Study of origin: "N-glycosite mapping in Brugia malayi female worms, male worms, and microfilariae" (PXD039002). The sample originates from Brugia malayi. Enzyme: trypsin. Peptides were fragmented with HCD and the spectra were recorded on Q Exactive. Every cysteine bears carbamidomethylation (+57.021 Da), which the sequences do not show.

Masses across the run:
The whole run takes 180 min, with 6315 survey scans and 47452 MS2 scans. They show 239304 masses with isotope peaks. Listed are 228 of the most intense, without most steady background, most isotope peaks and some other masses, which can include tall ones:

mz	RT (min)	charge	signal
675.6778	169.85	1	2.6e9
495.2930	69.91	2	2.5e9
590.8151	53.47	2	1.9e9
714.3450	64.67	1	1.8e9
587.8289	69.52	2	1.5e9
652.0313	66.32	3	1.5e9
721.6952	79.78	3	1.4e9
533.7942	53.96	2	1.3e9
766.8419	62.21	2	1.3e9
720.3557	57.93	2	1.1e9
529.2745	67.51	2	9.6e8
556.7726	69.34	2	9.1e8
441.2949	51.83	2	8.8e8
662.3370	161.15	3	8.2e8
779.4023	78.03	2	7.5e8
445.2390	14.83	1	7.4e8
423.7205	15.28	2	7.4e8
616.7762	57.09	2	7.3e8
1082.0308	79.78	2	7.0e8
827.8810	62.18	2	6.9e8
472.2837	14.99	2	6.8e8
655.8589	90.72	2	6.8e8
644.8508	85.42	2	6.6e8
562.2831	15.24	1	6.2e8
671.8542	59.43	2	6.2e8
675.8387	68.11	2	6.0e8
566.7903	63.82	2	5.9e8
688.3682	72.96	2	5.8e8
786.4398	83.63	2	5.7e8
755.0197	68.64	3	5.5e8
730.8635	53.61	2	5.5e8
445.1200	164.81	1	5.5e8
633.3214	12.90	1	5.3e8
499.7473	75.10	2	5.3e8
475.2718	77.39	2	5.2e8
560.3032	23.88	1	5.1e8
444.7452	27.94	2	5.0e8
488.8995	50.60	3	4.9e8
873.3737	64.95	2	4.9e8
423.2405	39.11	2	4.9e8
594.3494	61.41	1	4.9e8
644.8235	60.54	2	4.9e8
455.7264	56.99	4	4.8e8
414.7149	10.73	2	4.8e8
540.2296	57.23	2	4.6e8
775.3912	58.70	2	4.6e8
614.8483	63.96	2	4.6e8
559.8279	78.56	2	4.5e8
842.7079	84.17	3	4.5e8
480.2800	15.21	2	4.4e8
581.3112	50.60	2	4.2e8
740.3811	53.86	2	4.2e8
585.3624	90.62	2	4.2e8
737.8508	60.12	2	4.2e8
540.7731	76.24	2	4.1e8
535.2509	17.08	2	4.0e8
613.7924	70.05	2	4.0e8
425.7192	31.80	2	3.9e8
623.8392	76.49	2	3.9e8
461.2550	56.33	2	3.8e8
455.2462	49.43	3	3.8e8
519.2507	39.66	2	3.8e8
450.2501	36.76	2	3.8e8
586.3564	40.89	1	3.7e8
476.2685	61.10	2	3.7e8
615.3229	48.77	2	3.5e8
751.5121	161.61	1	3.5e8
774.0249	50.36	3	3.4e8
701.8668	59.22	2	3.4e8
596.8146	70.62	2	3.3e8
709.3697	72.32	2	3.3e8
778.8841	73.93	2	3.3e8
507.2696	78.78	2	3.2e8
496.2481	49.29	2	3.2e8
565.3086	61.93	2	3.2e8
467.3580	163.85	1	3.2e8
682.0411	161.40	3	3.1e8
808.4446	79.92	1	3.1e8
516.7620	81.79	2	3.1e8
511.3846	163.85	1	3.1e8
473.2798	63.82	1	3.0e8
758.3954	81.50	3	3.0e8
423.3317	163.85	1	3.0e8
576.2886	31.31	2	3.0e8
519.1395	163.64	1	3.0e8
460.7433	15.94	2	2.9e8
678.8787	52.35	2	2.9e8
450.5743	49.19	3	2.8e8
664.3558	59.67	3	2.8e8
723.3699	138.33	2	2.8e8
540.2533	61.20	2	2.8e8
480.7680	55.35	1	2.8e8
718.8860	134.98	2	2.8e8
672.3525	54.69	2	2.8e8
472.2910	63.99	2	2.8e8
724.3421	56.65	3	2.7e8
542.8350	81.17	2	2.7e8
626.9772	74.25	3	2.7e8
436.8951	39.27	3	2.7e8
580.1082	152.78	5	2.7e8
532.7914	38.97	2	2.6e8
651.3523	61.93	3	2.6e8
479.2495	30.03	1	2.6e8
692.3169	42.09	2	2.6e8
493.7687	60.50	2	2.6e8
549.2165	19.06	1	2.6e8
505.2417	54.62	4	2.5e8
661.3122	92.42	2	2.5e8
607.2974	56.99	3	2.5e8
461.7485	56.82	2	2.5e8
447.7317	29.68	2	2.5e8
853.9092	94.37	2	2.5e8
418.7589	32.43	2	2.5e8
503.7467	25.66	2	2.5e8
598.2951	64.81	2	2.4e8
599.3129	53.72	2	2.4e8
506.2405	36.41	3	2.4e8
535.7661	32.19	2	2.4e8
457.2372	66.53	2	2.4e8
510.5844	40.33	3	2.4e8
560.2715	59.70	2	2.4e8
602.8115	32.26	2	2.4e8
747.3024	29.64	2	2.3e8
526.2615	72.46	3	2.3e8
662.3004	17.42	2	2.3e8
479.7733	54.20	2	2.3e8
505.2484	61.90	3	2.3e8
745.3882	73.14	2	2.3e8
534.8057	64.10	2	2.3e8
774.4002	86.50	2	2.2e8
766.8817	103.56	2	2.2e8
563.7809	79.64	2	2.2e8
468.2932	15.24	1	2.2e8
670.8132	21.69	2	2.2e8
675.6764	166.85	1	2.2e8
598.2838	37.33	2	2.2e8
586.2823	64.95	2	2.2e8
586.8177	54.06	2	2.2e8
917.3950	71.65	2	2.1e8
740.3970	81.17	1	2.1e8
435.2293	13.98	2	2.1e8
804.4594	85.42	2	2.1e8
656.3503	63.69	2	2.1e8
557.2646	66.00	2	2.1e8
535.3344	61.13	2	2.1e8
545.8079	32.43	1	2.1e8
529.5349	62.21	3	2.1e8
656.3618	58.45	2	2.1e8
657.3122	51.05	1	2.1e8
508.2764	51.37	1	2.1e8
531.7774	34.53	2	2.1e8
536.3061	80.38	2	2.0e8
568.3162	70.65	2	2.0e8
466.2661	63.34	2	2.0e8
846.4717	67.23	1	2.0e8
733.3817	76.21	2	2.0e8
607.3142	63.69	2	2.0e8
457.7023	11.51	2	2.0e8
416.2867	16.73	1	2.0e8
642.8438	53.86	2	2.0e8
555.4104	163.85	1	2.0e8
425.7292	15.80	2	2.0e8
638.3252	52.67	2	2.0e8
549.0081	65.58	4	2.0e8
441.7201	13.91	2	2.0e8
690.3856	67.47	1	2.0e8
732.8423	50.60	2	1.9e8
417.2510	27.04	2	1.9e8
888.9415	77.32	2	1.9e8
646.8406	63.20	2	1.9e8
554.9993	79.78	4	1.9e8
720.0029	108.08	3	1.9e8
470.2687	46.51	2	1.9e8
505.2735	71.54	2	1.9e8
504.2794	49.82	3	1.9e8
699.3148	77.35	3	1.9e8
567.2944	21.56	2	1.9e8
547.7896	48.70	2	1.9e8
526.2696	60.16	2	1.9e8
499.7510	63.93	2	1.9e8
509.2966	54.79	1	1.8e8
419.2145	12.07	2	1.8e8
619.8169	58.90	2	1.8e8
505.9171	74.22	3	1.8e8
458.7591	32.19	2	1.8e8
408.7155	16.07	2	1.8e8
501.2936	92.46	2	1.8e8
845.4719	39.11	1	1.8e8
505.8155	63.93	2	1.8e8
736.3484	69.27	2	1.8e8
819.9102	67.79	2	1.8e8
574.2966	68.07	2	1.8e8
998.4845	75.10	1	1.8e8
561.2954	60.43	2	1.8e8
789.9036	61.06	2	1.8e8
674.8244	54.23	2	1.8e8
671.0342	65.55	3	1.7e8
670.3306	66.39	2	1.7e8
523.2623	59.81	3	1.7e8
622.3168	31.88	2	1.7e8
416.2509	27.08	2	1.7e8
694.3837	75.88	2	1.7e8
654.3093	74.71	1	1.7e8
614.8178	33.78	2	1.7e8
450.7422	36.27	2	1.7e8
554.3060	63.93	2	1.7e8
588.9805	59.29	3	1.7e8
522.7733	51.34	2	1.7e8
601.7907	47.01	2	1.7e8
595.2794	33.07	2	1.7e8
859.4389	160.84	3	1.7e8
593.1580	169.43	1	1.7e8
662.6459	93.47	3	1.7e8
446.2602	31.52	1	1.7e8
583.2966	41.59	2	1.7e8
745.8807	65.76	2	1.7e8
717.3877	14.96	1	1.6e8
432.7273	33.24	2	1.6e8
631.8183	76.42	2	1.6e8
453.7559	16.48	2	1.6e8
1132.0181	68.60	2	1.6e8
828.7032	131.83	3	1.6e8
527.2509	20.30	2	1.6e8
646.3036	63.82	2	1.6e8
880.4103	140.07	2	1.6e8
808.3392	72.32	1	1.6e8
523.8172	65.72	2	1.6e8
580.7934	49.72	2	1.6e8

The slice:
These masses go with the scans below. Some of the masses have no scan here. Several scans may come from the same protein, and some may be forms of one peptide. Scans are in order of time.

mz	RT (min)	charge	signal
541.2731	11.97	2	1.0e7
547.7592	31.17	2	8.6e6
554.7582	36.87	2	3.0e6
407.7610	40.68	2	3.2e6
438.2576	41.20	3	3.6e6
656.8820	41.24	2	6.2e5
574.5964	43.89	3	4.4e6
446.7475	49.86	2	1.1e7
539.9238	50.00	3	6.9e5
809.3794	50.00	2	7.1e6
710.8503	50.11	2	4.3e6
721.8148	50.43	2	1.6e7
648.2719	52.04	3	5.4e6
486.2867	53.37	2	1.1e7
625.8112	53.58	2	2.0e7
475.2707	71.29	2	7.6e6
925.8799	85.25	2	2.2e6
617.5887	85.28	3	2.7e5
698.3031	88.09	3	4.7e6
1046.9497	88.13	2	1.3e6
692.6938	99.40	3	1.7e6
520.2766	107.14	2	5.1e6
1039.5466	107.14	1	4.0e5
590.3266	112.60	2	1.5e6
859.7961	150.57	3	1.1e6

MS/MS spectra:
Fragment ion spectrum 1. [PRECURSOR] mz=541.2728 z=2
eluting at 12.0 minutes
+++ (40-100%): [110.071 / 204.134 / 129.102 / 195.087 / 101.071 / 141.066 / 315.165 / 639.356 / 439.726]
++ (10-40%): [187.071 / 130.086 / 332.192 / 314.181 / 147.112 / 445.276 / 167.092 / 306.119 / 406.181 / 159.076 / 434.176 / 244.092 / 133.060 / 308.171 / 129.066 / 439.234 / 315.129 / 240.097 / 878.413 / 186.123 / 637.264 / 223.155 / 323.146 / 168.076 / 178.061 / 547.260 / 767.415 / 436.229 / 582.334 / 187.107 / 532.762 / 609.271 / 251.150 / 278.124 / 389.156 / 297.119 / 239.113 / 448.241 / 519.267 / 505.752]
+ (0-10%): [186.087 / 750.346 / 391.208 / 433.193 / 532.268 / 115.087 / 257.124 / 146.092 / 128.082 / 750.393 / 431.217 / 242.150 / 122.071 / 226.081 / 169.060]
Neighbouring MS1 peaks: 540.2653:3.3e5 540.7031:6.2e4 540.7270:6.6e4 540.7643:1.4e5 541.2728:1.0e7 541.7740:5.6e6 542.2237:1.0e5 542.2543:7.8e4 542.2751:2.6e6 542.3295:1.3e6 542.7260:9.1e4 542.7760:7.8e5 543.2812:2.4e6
Peptide candidates:
#1 ADQQGHIQGK (prob. 0.99)
Assigned peaks:
mz,ion
101.071,imm. Q
110.071,imm. H
129.102,y1-H2O
130.086,y1-NH3
147.112,y1
159.076,a2
167.092,int GH-CO
169.060,b2-H2O
186.087,int QG
186.123,y2-H2O
187.071,b2
187.107,y2-NH3
195.087,int GH
204.134,y2
223.155,int HI-CO
242.150,int IQ
244.092,int DQ
251.150,int HI
257.124,int QQ
297.119,b3-H2O
308.171,int GHI
314.181,y3-H2O
315.129,b3
315.165,y3-NH3
323.146,int QGH
332.192,y3
436.229,int QGHI
439.726,y8-NH3 2+
445.276,y4
448.241,y8 2+
505.752,y9 2+
532.268,prec-H2O 2+
532.762,prec-NH3 2+
582.334,y5
609.271,a6
637.264,b6
639.356,y6
750.346,b7
750.393,y7-NH3
767.415,y7
878.413,b8

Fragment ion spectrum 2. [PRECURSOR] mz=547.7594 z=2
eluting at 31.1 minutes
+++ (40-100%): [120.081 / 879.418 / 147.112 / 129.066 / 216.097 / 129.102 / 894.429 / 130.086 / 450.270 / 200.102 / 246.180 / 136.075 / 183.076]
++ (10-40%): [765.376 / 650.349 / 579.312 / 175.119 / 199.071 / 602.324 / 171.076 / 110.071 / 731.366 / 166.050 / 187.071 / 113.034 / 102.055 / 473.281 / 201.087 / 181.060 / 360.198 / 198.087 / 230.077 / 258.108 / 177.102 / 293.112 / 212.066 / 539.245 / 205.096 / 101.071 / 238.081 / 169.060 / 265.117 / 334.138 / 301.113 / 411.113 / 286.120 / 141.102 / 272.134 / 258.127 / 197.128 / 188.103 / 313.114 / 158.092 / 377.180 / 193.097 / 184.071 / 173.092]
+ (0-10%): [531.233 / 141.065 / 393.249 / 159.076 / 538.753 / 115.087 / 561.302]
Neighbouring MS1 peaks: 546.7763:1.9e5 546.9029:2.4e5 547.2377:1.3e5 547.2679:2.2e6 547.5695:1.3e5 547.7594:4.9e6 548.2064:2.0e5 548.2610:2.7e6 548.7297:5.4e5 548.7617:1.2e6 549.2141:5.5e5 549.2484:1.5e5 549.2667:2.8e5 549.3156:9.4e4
Peptide candidates:
#1 TNNDAEGFVK (prob. 0.99)
Assigned peaks:
mz,ion
102.055,imm. E
120.081,imm. F
129.102,y1-H2O
130.086,y1-NH3
147.112,y1
159.076,int DA-CO
173.092,int AE-CO
177.102,int GF-CO
183.076,int AE-H2O
187.071,int DA
188.103,a2
198.087,b2-H2O
199.071,b2-NH3
201.087,int AE
205.096,int GF
216.097,b2
230.077,int ND
246.180,y2
258.108,int AEG
301.113,int NDA
313.114,b3-NH3
334.138,int EGF
393.249,y3
450.270,y4
538.753,prec-H2O 2+
539.245,prec-NH3 2+
561.302,y5-H2O
579.312,y5
650.349,y6
765.376,y7
879.418,y8

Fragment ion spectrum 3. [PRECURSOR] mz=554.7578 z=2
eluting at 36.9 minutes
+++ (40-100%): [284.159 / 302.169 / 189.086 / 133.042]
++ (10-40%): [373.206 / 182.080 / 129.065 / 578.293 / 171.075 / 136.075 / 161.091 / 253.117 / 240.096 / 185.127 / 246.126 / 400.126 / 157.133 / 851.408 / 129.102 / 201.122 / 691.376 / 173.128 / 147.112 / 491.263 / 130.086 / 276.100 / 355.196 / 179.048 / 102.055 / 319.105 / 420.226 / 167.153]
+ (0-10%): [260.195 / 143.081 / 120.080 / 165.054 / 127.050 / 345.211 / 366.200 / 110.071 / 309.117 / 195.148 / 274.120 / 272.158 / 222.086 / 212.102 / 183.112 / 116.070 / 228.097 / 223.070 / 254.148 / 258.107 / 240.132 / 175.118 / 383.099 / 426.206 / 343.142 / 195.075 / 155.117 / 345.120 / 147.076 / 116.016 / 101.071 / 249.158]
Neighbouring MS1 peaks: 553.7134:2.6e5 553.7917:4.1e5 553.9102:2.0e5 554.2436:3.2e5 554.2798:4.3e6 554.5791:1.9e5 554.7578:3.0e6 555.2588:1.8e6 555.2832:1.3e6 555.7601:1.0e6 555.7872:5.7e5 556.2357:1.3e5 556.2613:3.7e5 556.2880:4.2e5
Peptide candidates:
#1 EQCLSACLK (prob. 0.99)
Assigned peaks:
mz,ion
101.071,imm. Q
102.055,a1
129.102,y1-H2O
130.086,y1-NH3
133.042,imm. C(cam)
147.112,y1
240.096,b2-H2O
258.107,b2
260.195,y2
400.126,b3-H2O
420.226,y3
426.206,y7 2+
491.263,y4
578.293,y5
691.376,y6
851.408,y7

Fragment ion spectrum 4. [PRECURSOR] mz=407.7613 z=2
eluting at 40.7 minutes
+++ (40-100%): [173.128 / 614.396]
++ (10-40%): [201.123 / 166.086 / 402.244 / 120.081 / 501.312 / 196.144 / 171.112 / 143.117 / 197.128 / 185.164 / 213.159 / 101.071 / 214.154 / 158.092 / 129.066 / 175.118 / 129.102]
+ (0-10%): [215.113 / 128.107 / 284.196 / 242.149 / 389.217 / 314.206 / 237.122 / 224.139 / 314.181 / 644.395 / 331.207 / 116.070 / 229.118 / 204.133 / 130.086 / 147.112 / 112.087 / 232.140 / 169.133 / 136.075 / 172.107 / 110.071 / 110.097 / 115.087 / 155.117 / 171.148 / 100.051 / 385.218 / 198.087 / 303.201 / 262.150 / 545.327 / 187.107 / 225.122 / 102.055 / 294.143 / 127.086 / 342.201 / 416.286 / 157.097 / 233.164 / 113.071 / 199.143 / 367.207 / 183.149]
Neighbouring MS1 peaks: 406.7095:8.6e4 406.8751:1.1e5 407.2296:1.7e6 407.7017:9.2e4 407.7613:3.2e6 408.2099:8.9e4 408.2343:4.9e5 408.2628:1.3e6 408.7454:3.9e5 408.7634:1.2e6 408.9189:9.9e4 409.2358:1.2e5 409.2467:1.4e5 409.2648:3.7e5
Peptide candidates:
#1 TVLVAVGR (prob. 0.99)
Assigned peaks:
mz,ion
112.087,imm. R-NH3
129.102,int VG-CO
143.117,int VA-CO
157.097,int VG
158.092,y1-NH3
171.112,int VA
173.128,a2
175.118,y1
185.164,int VL-CO
201.123,b2
213.159,int VL
215.113,y2-NH3
232.140,y2
284.196,int LVA
314.181,y3-NH3
314.206,b3
331.207,y3
385.218,y4-NH3
402.244,y4
501.312,y5
614.396,y6

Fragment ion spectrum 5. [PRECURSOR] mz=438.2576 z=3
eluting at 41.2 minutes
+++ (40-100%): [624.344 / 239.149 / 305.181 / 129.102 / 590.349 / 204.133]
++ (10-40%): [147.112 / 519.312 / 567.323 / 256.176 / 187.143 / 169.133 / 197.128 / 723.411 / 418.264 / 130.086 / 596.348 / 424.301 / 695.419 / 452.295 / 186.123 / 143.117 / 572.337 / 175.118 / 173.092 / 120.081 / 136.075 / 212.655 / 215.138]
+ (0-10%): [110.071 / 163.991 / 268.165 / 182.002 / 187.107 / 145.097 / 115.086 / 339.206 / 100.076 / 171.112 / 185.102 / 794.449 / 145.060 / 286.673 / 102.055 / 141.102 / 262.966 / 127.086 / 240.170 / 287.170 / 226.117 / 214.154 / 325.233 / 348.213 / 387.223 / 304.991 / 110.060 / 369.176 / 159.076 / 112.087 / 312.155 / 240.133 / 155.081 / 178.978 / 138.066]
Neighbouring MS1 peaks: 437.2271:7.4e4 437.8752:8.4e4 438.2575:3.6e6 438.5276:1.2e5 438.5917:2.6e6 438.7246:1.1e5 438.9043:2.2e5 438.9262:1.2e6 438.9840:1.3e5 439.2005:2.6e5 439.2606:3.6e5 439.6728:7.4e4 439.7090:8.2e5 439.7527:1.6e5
Peptide candidates:
#1 VRPVN(deam)GVATITGK (prob. 0.99)
Assigned peaks:
mz,ion
112.087,imm. R-NH3
120.081,b2-NH3 2+
129.102,y1-H2O
130.086,y1-NH3
143.117,int VA-CO
145.097,int AT-CO
147.112,y1
155.081,int AT-H2O
159.076,int TG
169.133,int PV-CO
171.112,int VA
173.092,int AT
186.123,y2-H2O
187.107,y2-NH3
187.143,int TI-CO
197.128,int PV
204.133,y2
215.138,int TI
239.149,b2-NH3
256.176,b2
286.673,y6-H2O 2+
287.170,y3-H2O
305.181,y3
312.155,int PVN(deam)
325.233,a3
369.176,int PVN(deam)G
387.223,int ATIT
418.264,y4
424.301,a4
452.295,b4
519.312,y5
567.323,b5
572.337,y6-H2O
590.349,y6
596.348,a6
624.344,b6
695.419,a7
723.411,b7
794.449,b8

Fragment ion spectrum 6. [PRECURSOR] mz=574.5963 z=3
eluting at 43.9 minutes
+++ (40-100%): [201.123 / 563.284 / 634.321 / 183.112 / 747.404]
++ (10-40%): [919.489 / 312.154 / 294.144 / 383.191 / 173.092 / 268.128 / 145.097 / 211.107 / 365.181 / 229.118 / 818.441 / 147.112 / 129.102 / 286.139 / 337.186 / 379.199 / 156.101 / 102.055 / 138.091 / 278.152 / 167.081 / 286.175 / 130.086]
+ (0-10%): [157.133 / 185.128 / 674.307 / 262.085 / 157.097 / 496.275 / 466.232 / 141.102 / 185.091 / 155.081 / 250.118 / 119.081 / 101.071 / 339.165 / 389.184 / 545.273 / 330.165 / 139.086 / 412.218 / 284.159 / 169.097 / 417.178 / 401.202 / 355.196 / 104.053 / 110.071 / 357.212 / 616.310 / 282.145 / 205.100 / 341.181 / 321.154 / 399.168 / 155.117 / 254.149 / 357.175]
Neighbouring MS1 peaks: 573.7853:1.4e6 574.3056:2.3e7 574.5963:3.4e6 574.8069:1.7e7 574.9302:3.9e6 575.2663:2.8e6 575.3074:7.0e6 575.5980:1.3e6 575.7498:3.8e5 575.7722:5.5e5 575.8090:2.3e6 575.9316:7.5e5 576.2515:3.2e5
Peptide candidates:
#1 TCIPGVSAHEACTYR (prob. 0.60)
Assigned peaks:
mz,ion
102.055,imm. E
110.071,imm. H
262.085,b2
321.154,y2-NH3
674.307,y12 2+
Likely co-fragmented peptide: EVTALAPSTMK (2+, m/z 574.31): y1 147.112, b2 229.118, y2 278.152, b3 330.165, y3 379.199, b4 401.202, y4 466.232, y5 563.284, y6 634.321, y7 747.404, y8 818.441, y9 919.489

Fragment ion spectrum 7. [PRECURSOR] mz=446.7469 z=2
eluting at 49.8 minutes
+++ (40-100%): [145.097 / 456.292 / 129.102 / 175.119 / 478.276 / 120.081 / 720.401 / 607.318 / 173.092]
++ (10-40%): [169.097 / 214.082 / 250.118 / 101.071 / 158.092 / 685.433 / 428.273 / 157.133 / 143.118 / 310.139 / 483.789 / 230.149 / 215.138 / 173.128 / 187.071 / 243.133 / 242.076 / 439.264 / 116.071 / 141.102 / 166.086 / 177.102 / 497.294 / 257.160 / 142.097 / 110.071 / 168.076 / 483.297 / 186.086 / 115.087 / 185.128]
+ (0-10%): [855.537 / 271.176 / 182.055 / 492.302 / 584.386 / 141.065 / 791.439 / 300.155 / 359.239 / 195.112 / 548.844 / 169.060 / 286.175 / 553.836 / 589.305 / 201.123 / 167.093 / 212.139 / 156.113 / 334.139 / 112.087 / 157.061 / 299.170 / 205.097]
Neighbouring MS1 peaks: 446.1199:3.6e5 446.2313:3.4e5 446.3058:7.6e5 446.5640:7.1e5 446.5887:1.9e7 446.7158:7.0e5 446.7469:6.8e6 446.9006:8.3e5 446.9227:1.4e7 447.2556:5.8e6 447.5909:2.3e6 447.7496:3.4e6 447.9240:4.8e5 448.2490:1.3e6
Peptide candidates:
#1 TALEGFVR (prob. 0.99)
Assigned peaks:
mz,ion
112.087,imm. R-NH3
120.081,imm. F
145.097,a2
158.092,y1-NH3
173.092,b2
175.119,y1
257.160,y2-NH3
286.175,b3
300.155,int LEG
334.139,int EGF
478.276,y4
589.305,y5-H2O
607.318,y5
720.401,y6
791.439,y7

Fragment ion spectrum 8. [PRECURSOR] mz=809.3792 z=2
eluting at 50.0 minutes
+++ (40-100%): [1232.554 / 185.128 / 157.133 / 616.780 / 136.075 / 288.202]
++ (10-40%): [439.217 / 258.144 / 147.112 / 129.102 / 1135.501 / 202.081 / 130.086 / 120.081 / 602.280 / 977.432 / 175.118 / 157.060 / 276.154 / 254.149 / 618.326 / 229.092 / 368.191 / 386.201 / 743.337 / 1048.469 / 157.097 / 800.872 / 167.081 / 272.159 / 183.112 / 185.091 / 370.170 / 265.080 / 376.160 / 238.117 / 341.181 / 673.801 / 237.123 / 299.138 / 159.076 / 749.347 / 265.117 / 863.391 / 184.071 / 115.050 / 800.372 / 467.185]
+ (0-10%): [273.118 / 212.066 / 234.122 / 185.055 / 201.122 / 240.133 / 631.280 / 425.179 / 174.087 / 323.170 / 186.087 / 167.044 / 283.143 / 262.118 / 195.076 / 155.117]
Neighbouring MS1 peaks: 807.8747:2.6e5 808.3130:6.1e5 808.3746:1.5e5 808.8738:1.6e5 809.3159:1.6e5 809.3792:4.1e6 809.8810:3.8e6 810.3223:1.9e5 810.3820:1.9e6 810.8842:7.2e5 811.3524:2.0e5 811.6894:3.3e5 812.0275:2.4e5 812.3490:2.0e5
Peptide candidates:
#1 LASNPSANNFYYEK (prob. 0.99)
Assigned peaks:
mz,ion
120.081,imm. F
129.102,y1-H2O
130.086,y1-NH3
136.075,imm. Y
147.112,y1
157.097,int PS-CO
157.133,a2
159.076,int AS
167.081,int PS-H2O
174.087,int SN-CO
184.071,int SN-H2O
185.091,int PS
185.128,b2
186.087,int AN
202.081,int SN
229.092,int NN
234.122,int NF-CO
254.149,b3-H2O
258.144,y2-H2O
262.118,int NF
272.159,b3
273.118,int ASN
276.154,y2
368.191,b4-H2O
370.170,int ASNP
376.160,int NNF
386.201,b4
425.179,int NFY
439.217,y3
602.280,y4
616.780,y10 2+
631.280,int PSANNF
673.801,y11 2+
749.347,y5
800.372,prec-H2O 2+
800.872,prec-H2O 2+ isotope
863.391,y6
977.432,y7
1048.469,y8
1135.501,y9
1232.554,y10

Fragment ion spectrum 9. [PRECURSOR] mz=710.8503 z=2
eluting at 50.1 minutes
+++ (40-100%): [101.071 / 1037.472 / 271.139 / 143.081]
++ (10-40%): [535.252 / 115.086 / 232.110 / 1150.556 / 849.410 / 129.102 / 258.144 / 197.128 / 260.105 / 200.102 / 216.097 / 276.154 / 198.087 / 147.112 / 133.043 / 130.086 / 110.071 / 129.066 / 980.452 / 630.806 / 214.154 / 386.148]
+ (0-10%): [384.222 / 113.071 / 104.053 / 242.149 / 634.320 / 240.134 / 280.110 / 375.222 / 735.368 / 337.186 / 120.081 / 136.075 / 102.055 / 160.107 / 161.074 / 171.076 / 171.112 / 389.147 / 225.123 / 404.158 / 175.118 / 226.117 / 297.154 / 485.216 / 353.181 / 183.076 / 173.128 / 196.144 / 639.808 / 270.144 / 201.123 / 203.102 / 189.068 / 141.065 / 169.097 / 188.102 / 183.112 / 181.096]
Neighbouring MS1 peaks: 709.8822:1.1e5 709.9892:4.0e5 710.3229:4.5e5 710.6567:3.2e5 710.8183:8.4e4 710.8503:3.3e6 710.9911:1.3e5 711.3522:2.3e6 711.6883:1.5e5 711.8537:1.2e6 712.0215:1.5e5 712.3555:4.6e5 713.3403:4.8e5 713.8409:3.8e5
Peptide candidates:
#1 AAQLGMNTVCVEK (prob. 0.99)
Assigned peaks:
mz,ion
101.071,imm. Q
102.055,imm. E
104.053,imm. M
115.086,a2
129.102,y1-H2O
130.086,y1-NH3
133.043,imm. C(cam)
143.081,b2
147.112,y1
161.074,int GM-CO
171.112,int LG
173.128,int TV-CO
183.112,int TV-H2O
188.102,int NT-CO
189.068,int GM
198.087,int NT-H2O
200.102,int AQ
201.123,int TV
214.154,int QL-CO
216.097,int NT
232.110,int VC-CO
242.149,int QL
258.144,y2-H2O
260.105,int VC
271.139,b3
276.154,y2
375.222,y3
384.222,b4
389.147,int CVE
404.158,int GMNT
535.252,y4
630.806,y11-H2O 2+
634.320,y5
639.808,y11 2+
735.368,y6
849.410,y7
980.452,y8
1037.472,y9
1150.556,y10

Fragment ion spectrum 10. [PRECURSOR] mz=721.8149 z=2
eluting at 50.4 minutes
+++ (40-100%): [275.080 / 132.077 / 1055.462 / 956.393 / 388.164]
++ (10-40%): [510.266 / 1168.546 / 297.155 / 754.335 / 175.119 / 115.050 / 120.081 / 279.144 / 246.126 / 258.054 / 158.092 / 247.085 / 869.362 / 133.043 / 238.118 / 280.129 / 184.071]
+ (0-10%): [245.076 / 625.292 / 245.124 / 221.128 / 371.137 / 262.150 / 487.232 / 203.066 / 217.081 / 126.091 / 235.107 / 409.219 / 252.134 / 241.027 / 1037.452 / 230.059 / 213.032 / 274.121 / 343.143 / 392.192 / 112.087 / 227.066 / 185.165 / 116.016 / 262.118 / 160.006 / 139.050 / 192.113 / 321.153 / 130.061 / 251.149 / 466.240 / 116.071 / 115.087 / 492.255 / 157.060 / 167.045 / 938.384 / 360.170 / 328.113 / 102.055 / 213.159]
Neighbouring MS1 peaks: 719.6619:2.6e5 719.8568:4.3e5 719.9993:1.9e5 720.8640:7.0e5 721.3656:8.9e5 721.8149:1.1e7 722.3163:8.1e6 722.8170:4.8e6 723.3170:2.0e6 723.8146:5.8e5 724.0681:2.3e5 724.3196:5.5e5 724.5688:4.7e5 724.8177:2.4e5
Peptide candidates:
#1 NCIVSDEDTFSR (prob. 0.99)
Assigned peaks:
mz,ion
102.055,imm. E
112.087,imm. R-NH3
120.081,imm. F
133.043,imm. C(cam)
158.092,y1-NH3
175.119,y1
185.165,int IV-CO
203.066,int SD
213.159,int IV
217.081,int DT
227.066,int DE-H2O
235.107,int FS
245.076,int DE
245.124,y2-NH3
246.126,int CI-CO
247.085,a2
258.054,b2-NH3
262.150,y2
274.121,int CI
275.080,b2
360.170,a3
371.137,b3-NH3
388.164,b3
392.192,y3-NH3
409.219,y3
487.232,b4
492.255,y4-H2O
510.266,y4
625.292,y5
754.335,y6
869.362,y7
938.384,y8-H2O
956.393,y8
1037.452,y9-H2O
1055.462,y9
1168.546,y10

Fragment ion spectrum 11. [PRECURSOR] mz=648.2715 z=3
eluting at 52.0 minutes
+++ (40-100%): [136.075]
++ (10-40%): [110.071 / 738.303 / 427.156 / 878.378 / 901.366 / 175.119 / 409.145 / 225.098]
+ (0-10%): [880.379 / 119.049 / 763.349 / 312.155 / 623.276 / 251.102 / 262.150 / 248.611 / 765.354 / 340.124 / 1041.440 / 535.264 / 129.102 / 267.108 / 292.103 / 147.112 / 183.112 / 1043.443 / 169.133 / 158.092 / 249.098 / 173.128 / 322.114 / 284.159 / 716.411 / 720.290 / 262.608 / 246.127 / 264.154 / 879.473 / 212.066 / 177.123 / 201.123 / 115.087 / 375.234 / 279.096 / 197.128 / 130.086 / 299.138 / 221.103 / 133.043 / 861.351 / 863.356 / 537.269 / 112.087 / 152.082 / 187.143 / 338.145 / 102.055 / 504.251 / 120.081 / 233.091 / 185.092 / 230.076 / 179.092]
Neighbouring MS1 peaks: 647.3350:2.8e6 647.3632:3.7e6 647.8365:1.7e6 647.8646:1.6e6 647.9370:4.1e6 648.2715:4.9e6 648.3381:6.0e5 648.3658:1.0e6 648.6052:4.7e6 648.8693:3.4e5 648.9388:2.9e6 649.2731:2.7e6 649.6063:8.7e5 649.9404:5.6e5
Peptide candidates:
#1 HSDSPVDYYDNNCLSR picked at isotope +1 (prob. 0.99)
Assigned peaks:
mz,ion
110.071,imm. H
112.087,imm. R-NH3
133.043,imm. C(cam)
136.075,imm. Y
158.092,y1-NH3
169.133,int PV-CO
173.128,int LS-CO
175.119,y1
183.112,int LS-H2O
185.092,int SP
197.128,int PV
201.123,int LS
225.098,b2
230.076,int DN
251.102,int DY-CO
262.150,y2
262.608,b5 2+
279.096,int DY
284.159,int SPV
312.155,int PVD
322.114,b3-H2O
340.124,b3
375.234,y3
409.145,b4-H2O
427.156,b4
535.264,y4
623.276,b6
720.290,b7-H2O
738.303,b7
763.349,y6
861.351,y7-NH3
878.378,y7
901.366,b8
1041.440,y8

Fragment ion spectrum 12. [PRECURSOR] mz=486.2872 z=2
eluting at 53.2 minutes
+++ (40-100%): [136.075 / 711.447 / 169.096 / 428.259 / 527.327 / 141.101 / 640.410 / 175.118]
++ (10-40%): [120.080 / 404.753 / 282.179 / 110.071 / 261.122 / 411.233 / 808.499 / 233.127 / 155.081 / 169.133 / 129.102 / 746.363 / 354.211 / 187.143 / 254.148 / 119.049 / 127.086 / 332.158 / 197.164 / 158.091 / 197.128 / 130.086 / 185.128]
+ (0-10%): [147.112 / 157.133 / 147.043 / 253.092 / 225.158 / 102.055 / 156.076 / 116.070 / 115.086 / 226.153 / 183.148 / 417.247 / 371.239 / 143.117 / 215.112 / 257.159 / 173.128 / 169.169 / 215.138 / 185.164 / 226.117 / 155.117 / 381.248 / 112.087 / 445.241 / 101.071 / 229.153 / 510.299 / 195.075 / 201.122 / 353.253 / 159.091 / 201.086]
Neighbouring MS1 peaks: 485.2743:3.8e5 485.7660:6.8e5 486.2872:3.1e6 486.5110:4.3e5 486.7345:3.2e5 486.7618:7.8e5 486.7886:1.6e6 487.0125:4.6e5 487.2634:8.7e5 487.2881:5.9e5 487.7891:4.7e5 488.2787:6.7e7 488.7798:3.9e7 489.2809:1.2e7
Peptide candidates:
#1 YPALVGPVR (prob. 0.99)
Assigned peaks:
mz,ion
112.087,imm. R-NH3
127.086,int GP-CO
136.075,imm. Y
141.101,int PA-CO
155.081,int GP
157.133,int AL-CO
158.091,y1-NH3
169.096,int PA
169.133,int PV-CO
175.118,y1
185.128,int AL
197.128,int PV
233.127,a2
254.148,int VGP
257.159,y2-NH3
261.122,b2
282.179,int PAL
332.158,b3
354.211,y3-NH3
371.239,y3
381.248,int PALV
404.753,y8 2+
411.233,y4-NH3
417.247,a4
428.259,y4
445.241,b4
510.299,y5-NH3
527.327,y5
640.410,y6
711.447,y7
808.499,y8

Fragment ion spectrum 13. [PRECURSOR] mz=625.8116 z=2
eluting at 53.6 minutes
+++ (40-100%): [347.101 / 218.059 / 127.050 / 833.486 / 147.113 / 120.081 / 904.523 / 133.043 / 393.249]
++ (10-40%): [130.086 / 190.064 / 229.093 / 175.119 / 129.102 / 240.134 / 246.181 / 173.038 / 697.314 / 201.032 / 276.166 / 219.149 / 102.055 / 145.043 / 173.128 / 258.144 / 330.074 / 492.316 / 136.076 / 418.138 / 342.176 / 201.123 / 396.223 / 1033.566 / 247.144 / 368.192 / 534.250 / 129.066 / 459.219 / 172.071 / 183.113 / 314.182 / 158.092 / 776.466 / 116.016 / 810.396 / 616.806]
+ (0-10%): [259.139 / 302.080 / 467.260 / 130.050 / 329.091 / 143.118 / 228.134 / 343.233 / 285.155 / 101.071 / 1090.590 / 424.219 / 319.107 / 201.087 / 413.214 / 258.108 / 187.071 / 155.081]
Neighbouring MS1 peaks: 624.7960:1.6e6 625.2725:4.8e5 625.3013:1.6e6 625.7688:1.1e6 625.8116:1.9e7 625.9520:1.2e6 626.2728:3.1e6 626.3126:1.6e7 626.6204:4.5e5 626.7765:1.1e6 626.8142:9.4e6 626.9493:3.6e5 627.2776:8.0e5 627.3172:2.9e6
Peptide candidates:
#1 CGEAGGNLVFVK (prob. 0.99)
Assigned peaks:
mz,ion
101.071,int AG-CO
102.055,imm. E
120.081,imm. F
129.066,int AG
129.102,y1-H2O
130.086,y1-NH3
133.043,a1
147.113,y1
172.071,int GN
187.071,int GE
190.064,a2
201.087,int EA
218.059,b2
219.149,int VF-CO
228.134,int NL
229.093,int GGN
246.181,y2
247.144,int VF
258.108,int GEA
285.155,int GNL
319.107,a3
329.091,b3-H2O
342.176,int GGNL
347.101,b3
393.249,y3
418.138,b4
492.316,y4
616.806,prec-H2O 2+
776.466,y7
833.486,y8
904.523,y9
1033.566,y10
1090.590,y11

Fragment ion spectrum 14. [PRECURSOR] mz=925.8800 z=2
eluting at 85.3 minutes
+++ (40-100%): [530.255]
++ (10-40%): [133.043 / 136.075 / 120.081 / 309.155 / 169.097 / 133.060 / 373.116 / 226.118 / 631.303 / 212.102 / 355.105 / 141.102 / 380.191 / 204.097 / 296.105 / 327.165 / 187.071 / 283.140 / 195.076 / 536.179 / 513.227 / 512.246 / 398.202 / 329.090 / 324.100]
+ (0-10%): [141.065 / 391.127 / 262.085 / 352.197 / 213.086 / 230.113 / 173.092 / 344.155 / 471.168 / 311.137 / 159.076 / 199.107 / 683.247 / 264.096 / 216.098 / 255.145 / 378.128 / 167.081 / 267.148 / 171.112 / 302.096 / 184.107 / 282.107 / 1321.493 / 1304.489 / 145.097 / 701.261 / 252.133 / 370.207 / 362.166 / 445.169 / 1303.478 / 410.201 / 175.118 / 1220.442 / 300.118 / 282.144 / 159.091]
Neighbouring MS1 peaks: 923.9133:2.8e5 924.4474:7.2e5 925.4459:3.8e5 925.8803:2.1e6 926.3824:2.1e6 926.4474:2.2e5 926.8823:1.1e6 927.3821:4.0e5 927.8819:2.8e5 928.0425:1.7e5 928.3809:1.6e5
Peptide candidates:
#1 ETCYFFDDAATPAGTAN (prob. 0.90)
Assigned peaks:
mz,ion
120.081,imm. F
133.043,imm. C(cam)
133.060,y1
136.075,imm. Y
141.065,int GT-H2O
141.102,int PA-CO
145.097,int AT-CO
159.076,int GT
169.097,int PA
171.112,int TP-CO
173.092,int AT
187.071,y2-NH3
199.107,int TP
204.097,y2
212.102,int AGT-H2O
213.086,b2-H2O
226.118,int PAG
230.113,int AGT
262.085,int TC
296.105,int CY-CO
302.096,int DDA
311.137,int YF
324.100,int CY
327.165,int TPAG
344.155,y4-H2O
362.166,y4
373.116,b3-H2O
378.128,int FDD
391.127,b3
398.202,int PAGTA
471.168,int CYF
512.246,y6-H2O
513.227,y6-NH3
530.255,y6
536.179,b4-H2O
631.303,y7
683.247,b5-H2O
701.261,b5
1220.442,b10
1303.478,b11-H2O
1304.489,b11-H2O isotope
1321.493,b11

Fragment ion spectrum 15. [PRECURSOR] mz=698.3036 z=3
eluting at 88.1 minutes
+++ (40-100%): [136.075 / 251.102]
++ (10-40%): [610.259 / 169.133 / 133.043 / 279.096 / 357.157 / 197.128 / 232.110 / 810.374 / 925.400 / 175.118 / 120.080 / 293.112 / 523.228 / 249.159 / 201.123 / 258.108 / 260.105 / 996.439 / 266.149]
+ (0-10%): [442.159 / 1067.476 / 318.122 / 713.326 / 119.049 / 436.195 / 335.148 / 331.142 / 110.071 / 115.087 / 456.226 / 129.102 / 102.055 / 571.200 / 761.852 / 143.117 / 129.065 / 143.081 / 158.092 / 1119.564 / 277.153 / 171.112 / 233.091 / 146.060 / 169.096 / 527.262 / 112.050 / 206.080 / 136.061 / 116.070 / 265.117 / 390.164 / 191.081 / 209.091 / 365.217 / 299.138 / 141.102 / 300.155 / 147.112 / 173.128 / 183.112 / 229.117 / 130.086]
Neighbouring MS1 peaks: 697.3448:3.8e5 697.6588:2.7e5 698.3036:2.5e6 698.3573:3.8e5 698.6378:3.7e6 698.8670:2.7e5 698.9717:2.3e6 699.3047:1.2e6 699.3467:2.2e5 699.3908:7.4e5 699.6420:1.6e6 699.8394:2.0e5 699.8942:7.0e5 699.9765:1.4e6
Peptide candidates:
#1 DYYEPVCVAADLSSSTCR (prob. 0.99)
Assigned peaks:
mz,ion
102.055,imm. E
115.087,int AA-CO
133.043,imm. C(cam)
136.075,imm. Y
143.081,int AA
143.117,int VA-CO
158.092,y1-NH3
169.133,int PV-CO
171.112,int VA
173.128,int LS-CO
175.118,y1
183.112,int LS-H2O
197.128,int PV
201.123,int LS
229.117,int DL
232.110,int VC-CO
251.102,a2
258.108,int AAD
260.105,int VC
265.117,int YE-CO
279.096,b2
293.112,int YE
300.155,int ADL
318.122,y2-NH3
331.142,int CVA
335.148,y2
357.157,int PVC
390.164,int YEP
436.195,y3
442.159,b3
456.226,int PVCV
523.228,y4
527.262,int PVCVA
571.200,b4
610.259,y5
713.326,y13 2+
761.852,y14 2+
810.374,y7
925.400,y8
996.439,y9
1067.476,y10

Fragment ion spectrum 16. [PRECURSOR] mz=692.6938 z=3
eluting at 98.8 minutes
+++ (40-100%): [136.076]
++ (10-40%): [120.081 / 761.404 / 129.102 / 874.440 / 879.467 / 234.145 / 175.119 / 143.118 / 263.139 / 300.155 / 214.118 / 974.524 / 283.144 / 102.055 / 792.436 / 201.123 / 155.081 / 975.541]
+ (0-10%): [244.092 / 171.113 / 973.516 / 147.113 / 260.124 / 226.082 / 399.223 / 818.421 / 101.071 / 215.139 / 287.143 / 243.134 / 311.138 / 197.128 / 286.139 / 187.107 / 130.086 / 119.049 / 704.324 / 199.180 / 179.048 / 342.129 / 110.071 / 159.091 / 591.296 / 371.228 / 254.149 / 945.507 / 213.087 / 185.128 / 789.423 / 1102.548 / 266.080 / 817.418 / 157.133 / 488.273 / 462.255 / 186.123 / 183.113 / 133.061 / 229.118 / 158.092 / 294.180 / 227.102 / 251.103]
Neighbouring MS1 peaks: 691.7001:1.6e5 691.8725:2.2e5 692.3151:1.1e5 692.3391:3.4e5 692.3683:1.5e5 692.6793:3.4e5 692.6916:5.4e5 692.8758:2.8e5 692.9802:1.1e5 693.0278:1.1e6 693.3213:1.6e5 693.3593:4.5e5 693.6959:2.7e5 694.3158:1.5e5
Peptide candidates:
#1 RPYTEGLGVENVGIELDSK (prob. 0.99)
Assigned peaks:
mz,ion
102.055,imm. E
129.102,y1-H2O
130.086,y1-NH3
136.076,imm. Y
147.113,y1
234.145,y2
286.139,int GVE
300.155,int EGL
399.223,int LGVE
462.255,y4
591.296,y5
761.404,y7
789.423,a7
817.418,b7
874.440,b8
945.507,a9
973.516,b9
1102.548,b10

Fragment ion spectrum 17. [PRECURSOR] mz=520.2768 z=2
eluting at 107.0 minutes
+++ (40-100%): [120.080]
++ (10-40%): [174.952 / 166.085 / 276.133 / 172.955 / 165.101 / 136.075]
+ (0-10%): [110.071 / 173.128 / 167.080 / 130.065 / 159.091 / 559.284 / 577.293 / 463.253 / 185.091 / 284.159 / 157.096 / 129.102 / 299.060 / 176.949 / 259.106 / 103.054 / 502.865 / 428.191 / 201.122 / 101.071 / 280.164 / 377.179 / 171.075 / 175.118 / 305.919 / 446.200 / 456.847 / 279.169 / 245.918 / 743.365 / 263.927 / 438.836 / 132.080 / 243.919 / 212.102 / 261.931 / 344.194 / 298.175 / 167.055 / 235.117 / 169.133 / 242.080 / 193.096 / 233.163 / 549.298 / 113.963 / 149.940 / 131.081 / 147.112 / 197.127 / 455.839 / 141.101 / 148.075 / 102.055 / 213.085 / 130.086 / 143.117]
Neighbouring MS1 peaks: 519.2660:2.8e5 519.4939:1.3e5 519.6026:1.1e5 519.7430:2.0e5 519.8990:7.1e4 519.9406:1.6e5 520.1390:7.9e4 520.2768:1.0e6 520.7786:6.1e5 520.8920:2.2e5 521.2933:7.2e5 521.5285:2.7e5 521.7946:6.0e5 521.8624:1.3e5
Peptide candidates:
#1 FQTSIPSIF (prob. 0.98)
Assigned peaks:
mz,ion
101.071,imm. Q
120.080,imm. F
148.075,y1-H2O
157.096,int PS-CO
166.085,y1
167.080,int PS-H2O
173.128,int SI-CO
185.091,int PS
201.122,int SI
259.106,b2-NH3
276.133,b2
279.169,y2
280.164,int SIP-H2O
298.175,int SIP
377.179,b3
446.200,b4-H2O
463.253,y4
549.298,a5
559.284,b5-H2O
577.293,b5
743.365,b7-H2O

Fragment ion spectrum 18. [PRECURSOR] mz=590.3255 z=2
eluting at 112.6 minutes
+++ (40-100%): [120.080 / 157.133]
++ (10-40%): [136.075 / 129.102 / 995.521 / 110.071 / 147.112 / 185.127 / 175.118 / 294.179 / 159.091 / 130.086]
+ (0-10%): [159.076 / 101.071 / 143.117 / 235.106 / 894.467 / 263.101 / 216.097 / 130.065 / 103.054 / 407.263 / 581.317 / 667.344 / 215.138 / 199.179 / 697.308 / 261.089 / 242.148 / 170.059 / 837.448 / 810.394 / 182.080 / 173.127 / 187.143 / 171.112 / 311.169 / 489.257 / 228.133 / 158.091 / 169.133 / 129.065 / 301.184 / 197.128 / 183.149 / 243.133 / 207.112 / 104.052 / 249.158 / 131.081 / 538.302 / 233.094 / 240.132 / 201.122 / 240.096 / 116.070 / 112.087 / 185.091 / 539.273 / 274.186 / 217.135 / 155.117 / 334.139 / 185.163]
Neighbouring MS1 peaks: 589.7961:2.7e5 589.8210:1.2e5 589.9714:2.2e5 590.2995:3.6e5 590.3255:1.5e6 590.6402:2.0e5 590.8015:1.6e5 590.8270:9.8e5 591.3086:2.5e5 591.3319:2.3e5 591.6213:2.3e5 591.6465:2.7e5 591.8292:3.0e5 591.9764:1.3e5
Peptide candidates:
#1 ALTGGIEMLFK (prob. 0.99)
Assigned peaks:
mz,ion
104.052,imm. M
120.080,imm. F
129.102,y1-H2O
130.086,y1-NH3
131.081,int TG-CO
143.117,int GI-CO
147.112,y1
157.133,a2
159.076,int TG
171.112,int GI
185.127,b2
187.143,int LT-CO
197.128,int LT-H2O
215.138,int LT
216.097,int TGG
228.133,int GGI
233.094,int EM-CO
243.133,int IE
261.089,int EM
294.179,y2
407.263,y3
489.257,y9-H2O 2+
538.302,y4
581.317,prec-H2O 2+
667.344,y5
837.448,y7
894.467,y8
995.521,y9

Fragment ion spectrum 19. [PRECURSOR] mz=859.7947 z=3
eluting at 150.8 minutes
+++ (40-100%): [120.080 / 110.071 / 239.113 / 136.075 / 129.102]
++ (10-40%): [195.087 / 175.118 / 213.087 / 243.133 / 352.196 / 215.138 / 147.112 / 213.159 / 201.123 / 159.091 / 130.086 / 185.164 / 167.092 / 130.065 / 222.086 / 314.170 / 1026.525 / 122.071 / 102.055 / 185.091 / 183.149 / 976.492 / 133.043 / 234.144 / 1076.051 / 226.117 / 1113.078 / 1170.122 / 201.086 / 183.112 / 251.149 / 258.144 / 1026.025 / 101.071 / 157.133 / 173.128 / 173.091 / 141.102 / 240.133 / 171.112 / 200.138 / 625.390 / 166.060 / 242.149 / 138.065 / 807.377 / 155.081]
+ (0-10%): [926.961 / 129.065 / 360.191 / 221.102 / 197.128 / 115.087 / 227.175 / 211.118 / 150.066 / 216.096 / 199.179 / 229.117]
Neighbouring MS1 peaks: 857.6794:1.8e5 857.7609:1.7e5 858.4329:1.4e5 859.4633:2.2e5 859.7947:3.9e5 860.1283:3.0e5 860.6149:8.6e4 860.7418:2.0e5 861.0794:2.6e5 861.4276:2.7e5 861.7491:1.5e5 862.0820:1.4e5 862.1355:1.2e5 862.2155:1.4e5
Peptide candidates:
#1 LEALVVVSLDGVLPHQVTTEWDR picked at isotope +1 (prob. 0.75)
#2 THLYTLIVRPDETFTVLVDESK picked at isotope +1 (prob. 0.10)
Different peptides fit this precursor.
Assigned peaks under the best match:
mz,ion
101.071,imm. Q
102.055,imm. E
110.071,imm. H
159.091,imm. W
175.118,y1
215.138,a2
243.133,b2
314.170,b3
625.390,b6
926.961,y16 2+
976.492,y17 2+
1026.025,y18 2+
1026.525,y18 2+ isotope

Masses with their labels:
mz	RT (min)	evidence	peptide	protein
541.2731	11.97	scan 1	ADQQGHIQGK	bma-noah-2
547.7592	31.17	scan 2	TNNDAEGFVK	bma-dld-1
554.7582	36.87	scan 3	EQCLSACLK	bma-noah-2
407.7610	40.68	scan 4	TVLVAVGR	bma-dld-1
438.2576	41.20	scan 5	VRPVN(deam)GVATITGK	bma-dld-1
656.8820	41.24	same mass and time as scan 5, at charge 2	VRPVN(deam)GVATITGK	bma-dld-1
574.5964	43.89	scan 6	TCIPGVSAHEACTYR (uncertain)	bma-noah-2, if the peptide is right
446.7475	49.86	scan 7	TALEGFVR	bma-noah-2
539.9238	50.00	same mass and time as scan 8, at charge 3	LASNPSANNFYYEK	bma-noah-2
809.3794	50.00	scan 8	LASNPSANNFYYEK	bma-noah-2
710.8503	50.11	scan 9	AAQLGMNTVCVEK	bma-dld-1
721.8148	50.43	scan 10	NCIVSDEDTFSR	bma-noah-2
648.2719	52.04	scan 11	HSDSPVDYYDNNCLSR picked at isotope +1	bma-noah-2
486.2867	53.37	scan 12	YPALVGPVR	bma-noah-2
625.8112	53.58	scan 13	CGEAGGNLVFVK	bma-noah-2
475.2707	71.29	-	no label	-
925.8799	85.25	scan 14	ETCYFFDDAATPAGTAN	bma-noah-2
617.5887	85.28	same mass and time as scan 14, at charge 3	ETCYFFDDAATPAGTAN	bma-noah-2
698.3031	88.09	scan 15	DYYEPVCVAADLSSSTCR	bma-noah-2
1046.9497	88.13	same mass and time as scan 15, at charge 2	DYYEPVCVAADLSSSTCR	bma-noah-2
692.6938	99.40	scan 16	RPYTEGLGVENVGIELDSK	bma-dld-1
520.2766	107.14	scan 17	FQTSIPSIF	bma-dld-1
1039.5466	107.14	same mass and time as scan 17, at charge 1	FQTSIPSIF	bma-dld-1
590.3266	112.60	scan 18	ALTGGIEMLFK	bma-dld-1
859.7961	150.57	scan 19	LEALVVVSLDGVLPHQVTTEWDR picked at isotope +1 (uncertain)	bma-noah-2, if the peptide is right

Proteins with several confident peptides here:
- Scans 1, 3, 7, 8, 10, 11, 12, 13, 14 and 15: 10 peptides of BMA-NOAH-2 (bma-noah-2, A0A0J9XW65). These scans cover residues 86-116, 141-148, 157-165, 199-214, 218-229, 274-313 and 590-598 of its 743 residues. Scans 6 and 19 may belong here too.
- Scans 2, 4, 5, 9, 16, 17 and 18: 7 peptides of Dihydrolipoyl dehydrogenase (bma-dld-1, A0A0H5SDW3). These scans cover residues 68-80, 140-150, 154-166, 314-340, 349-357 and 437-446 of its 515 residues.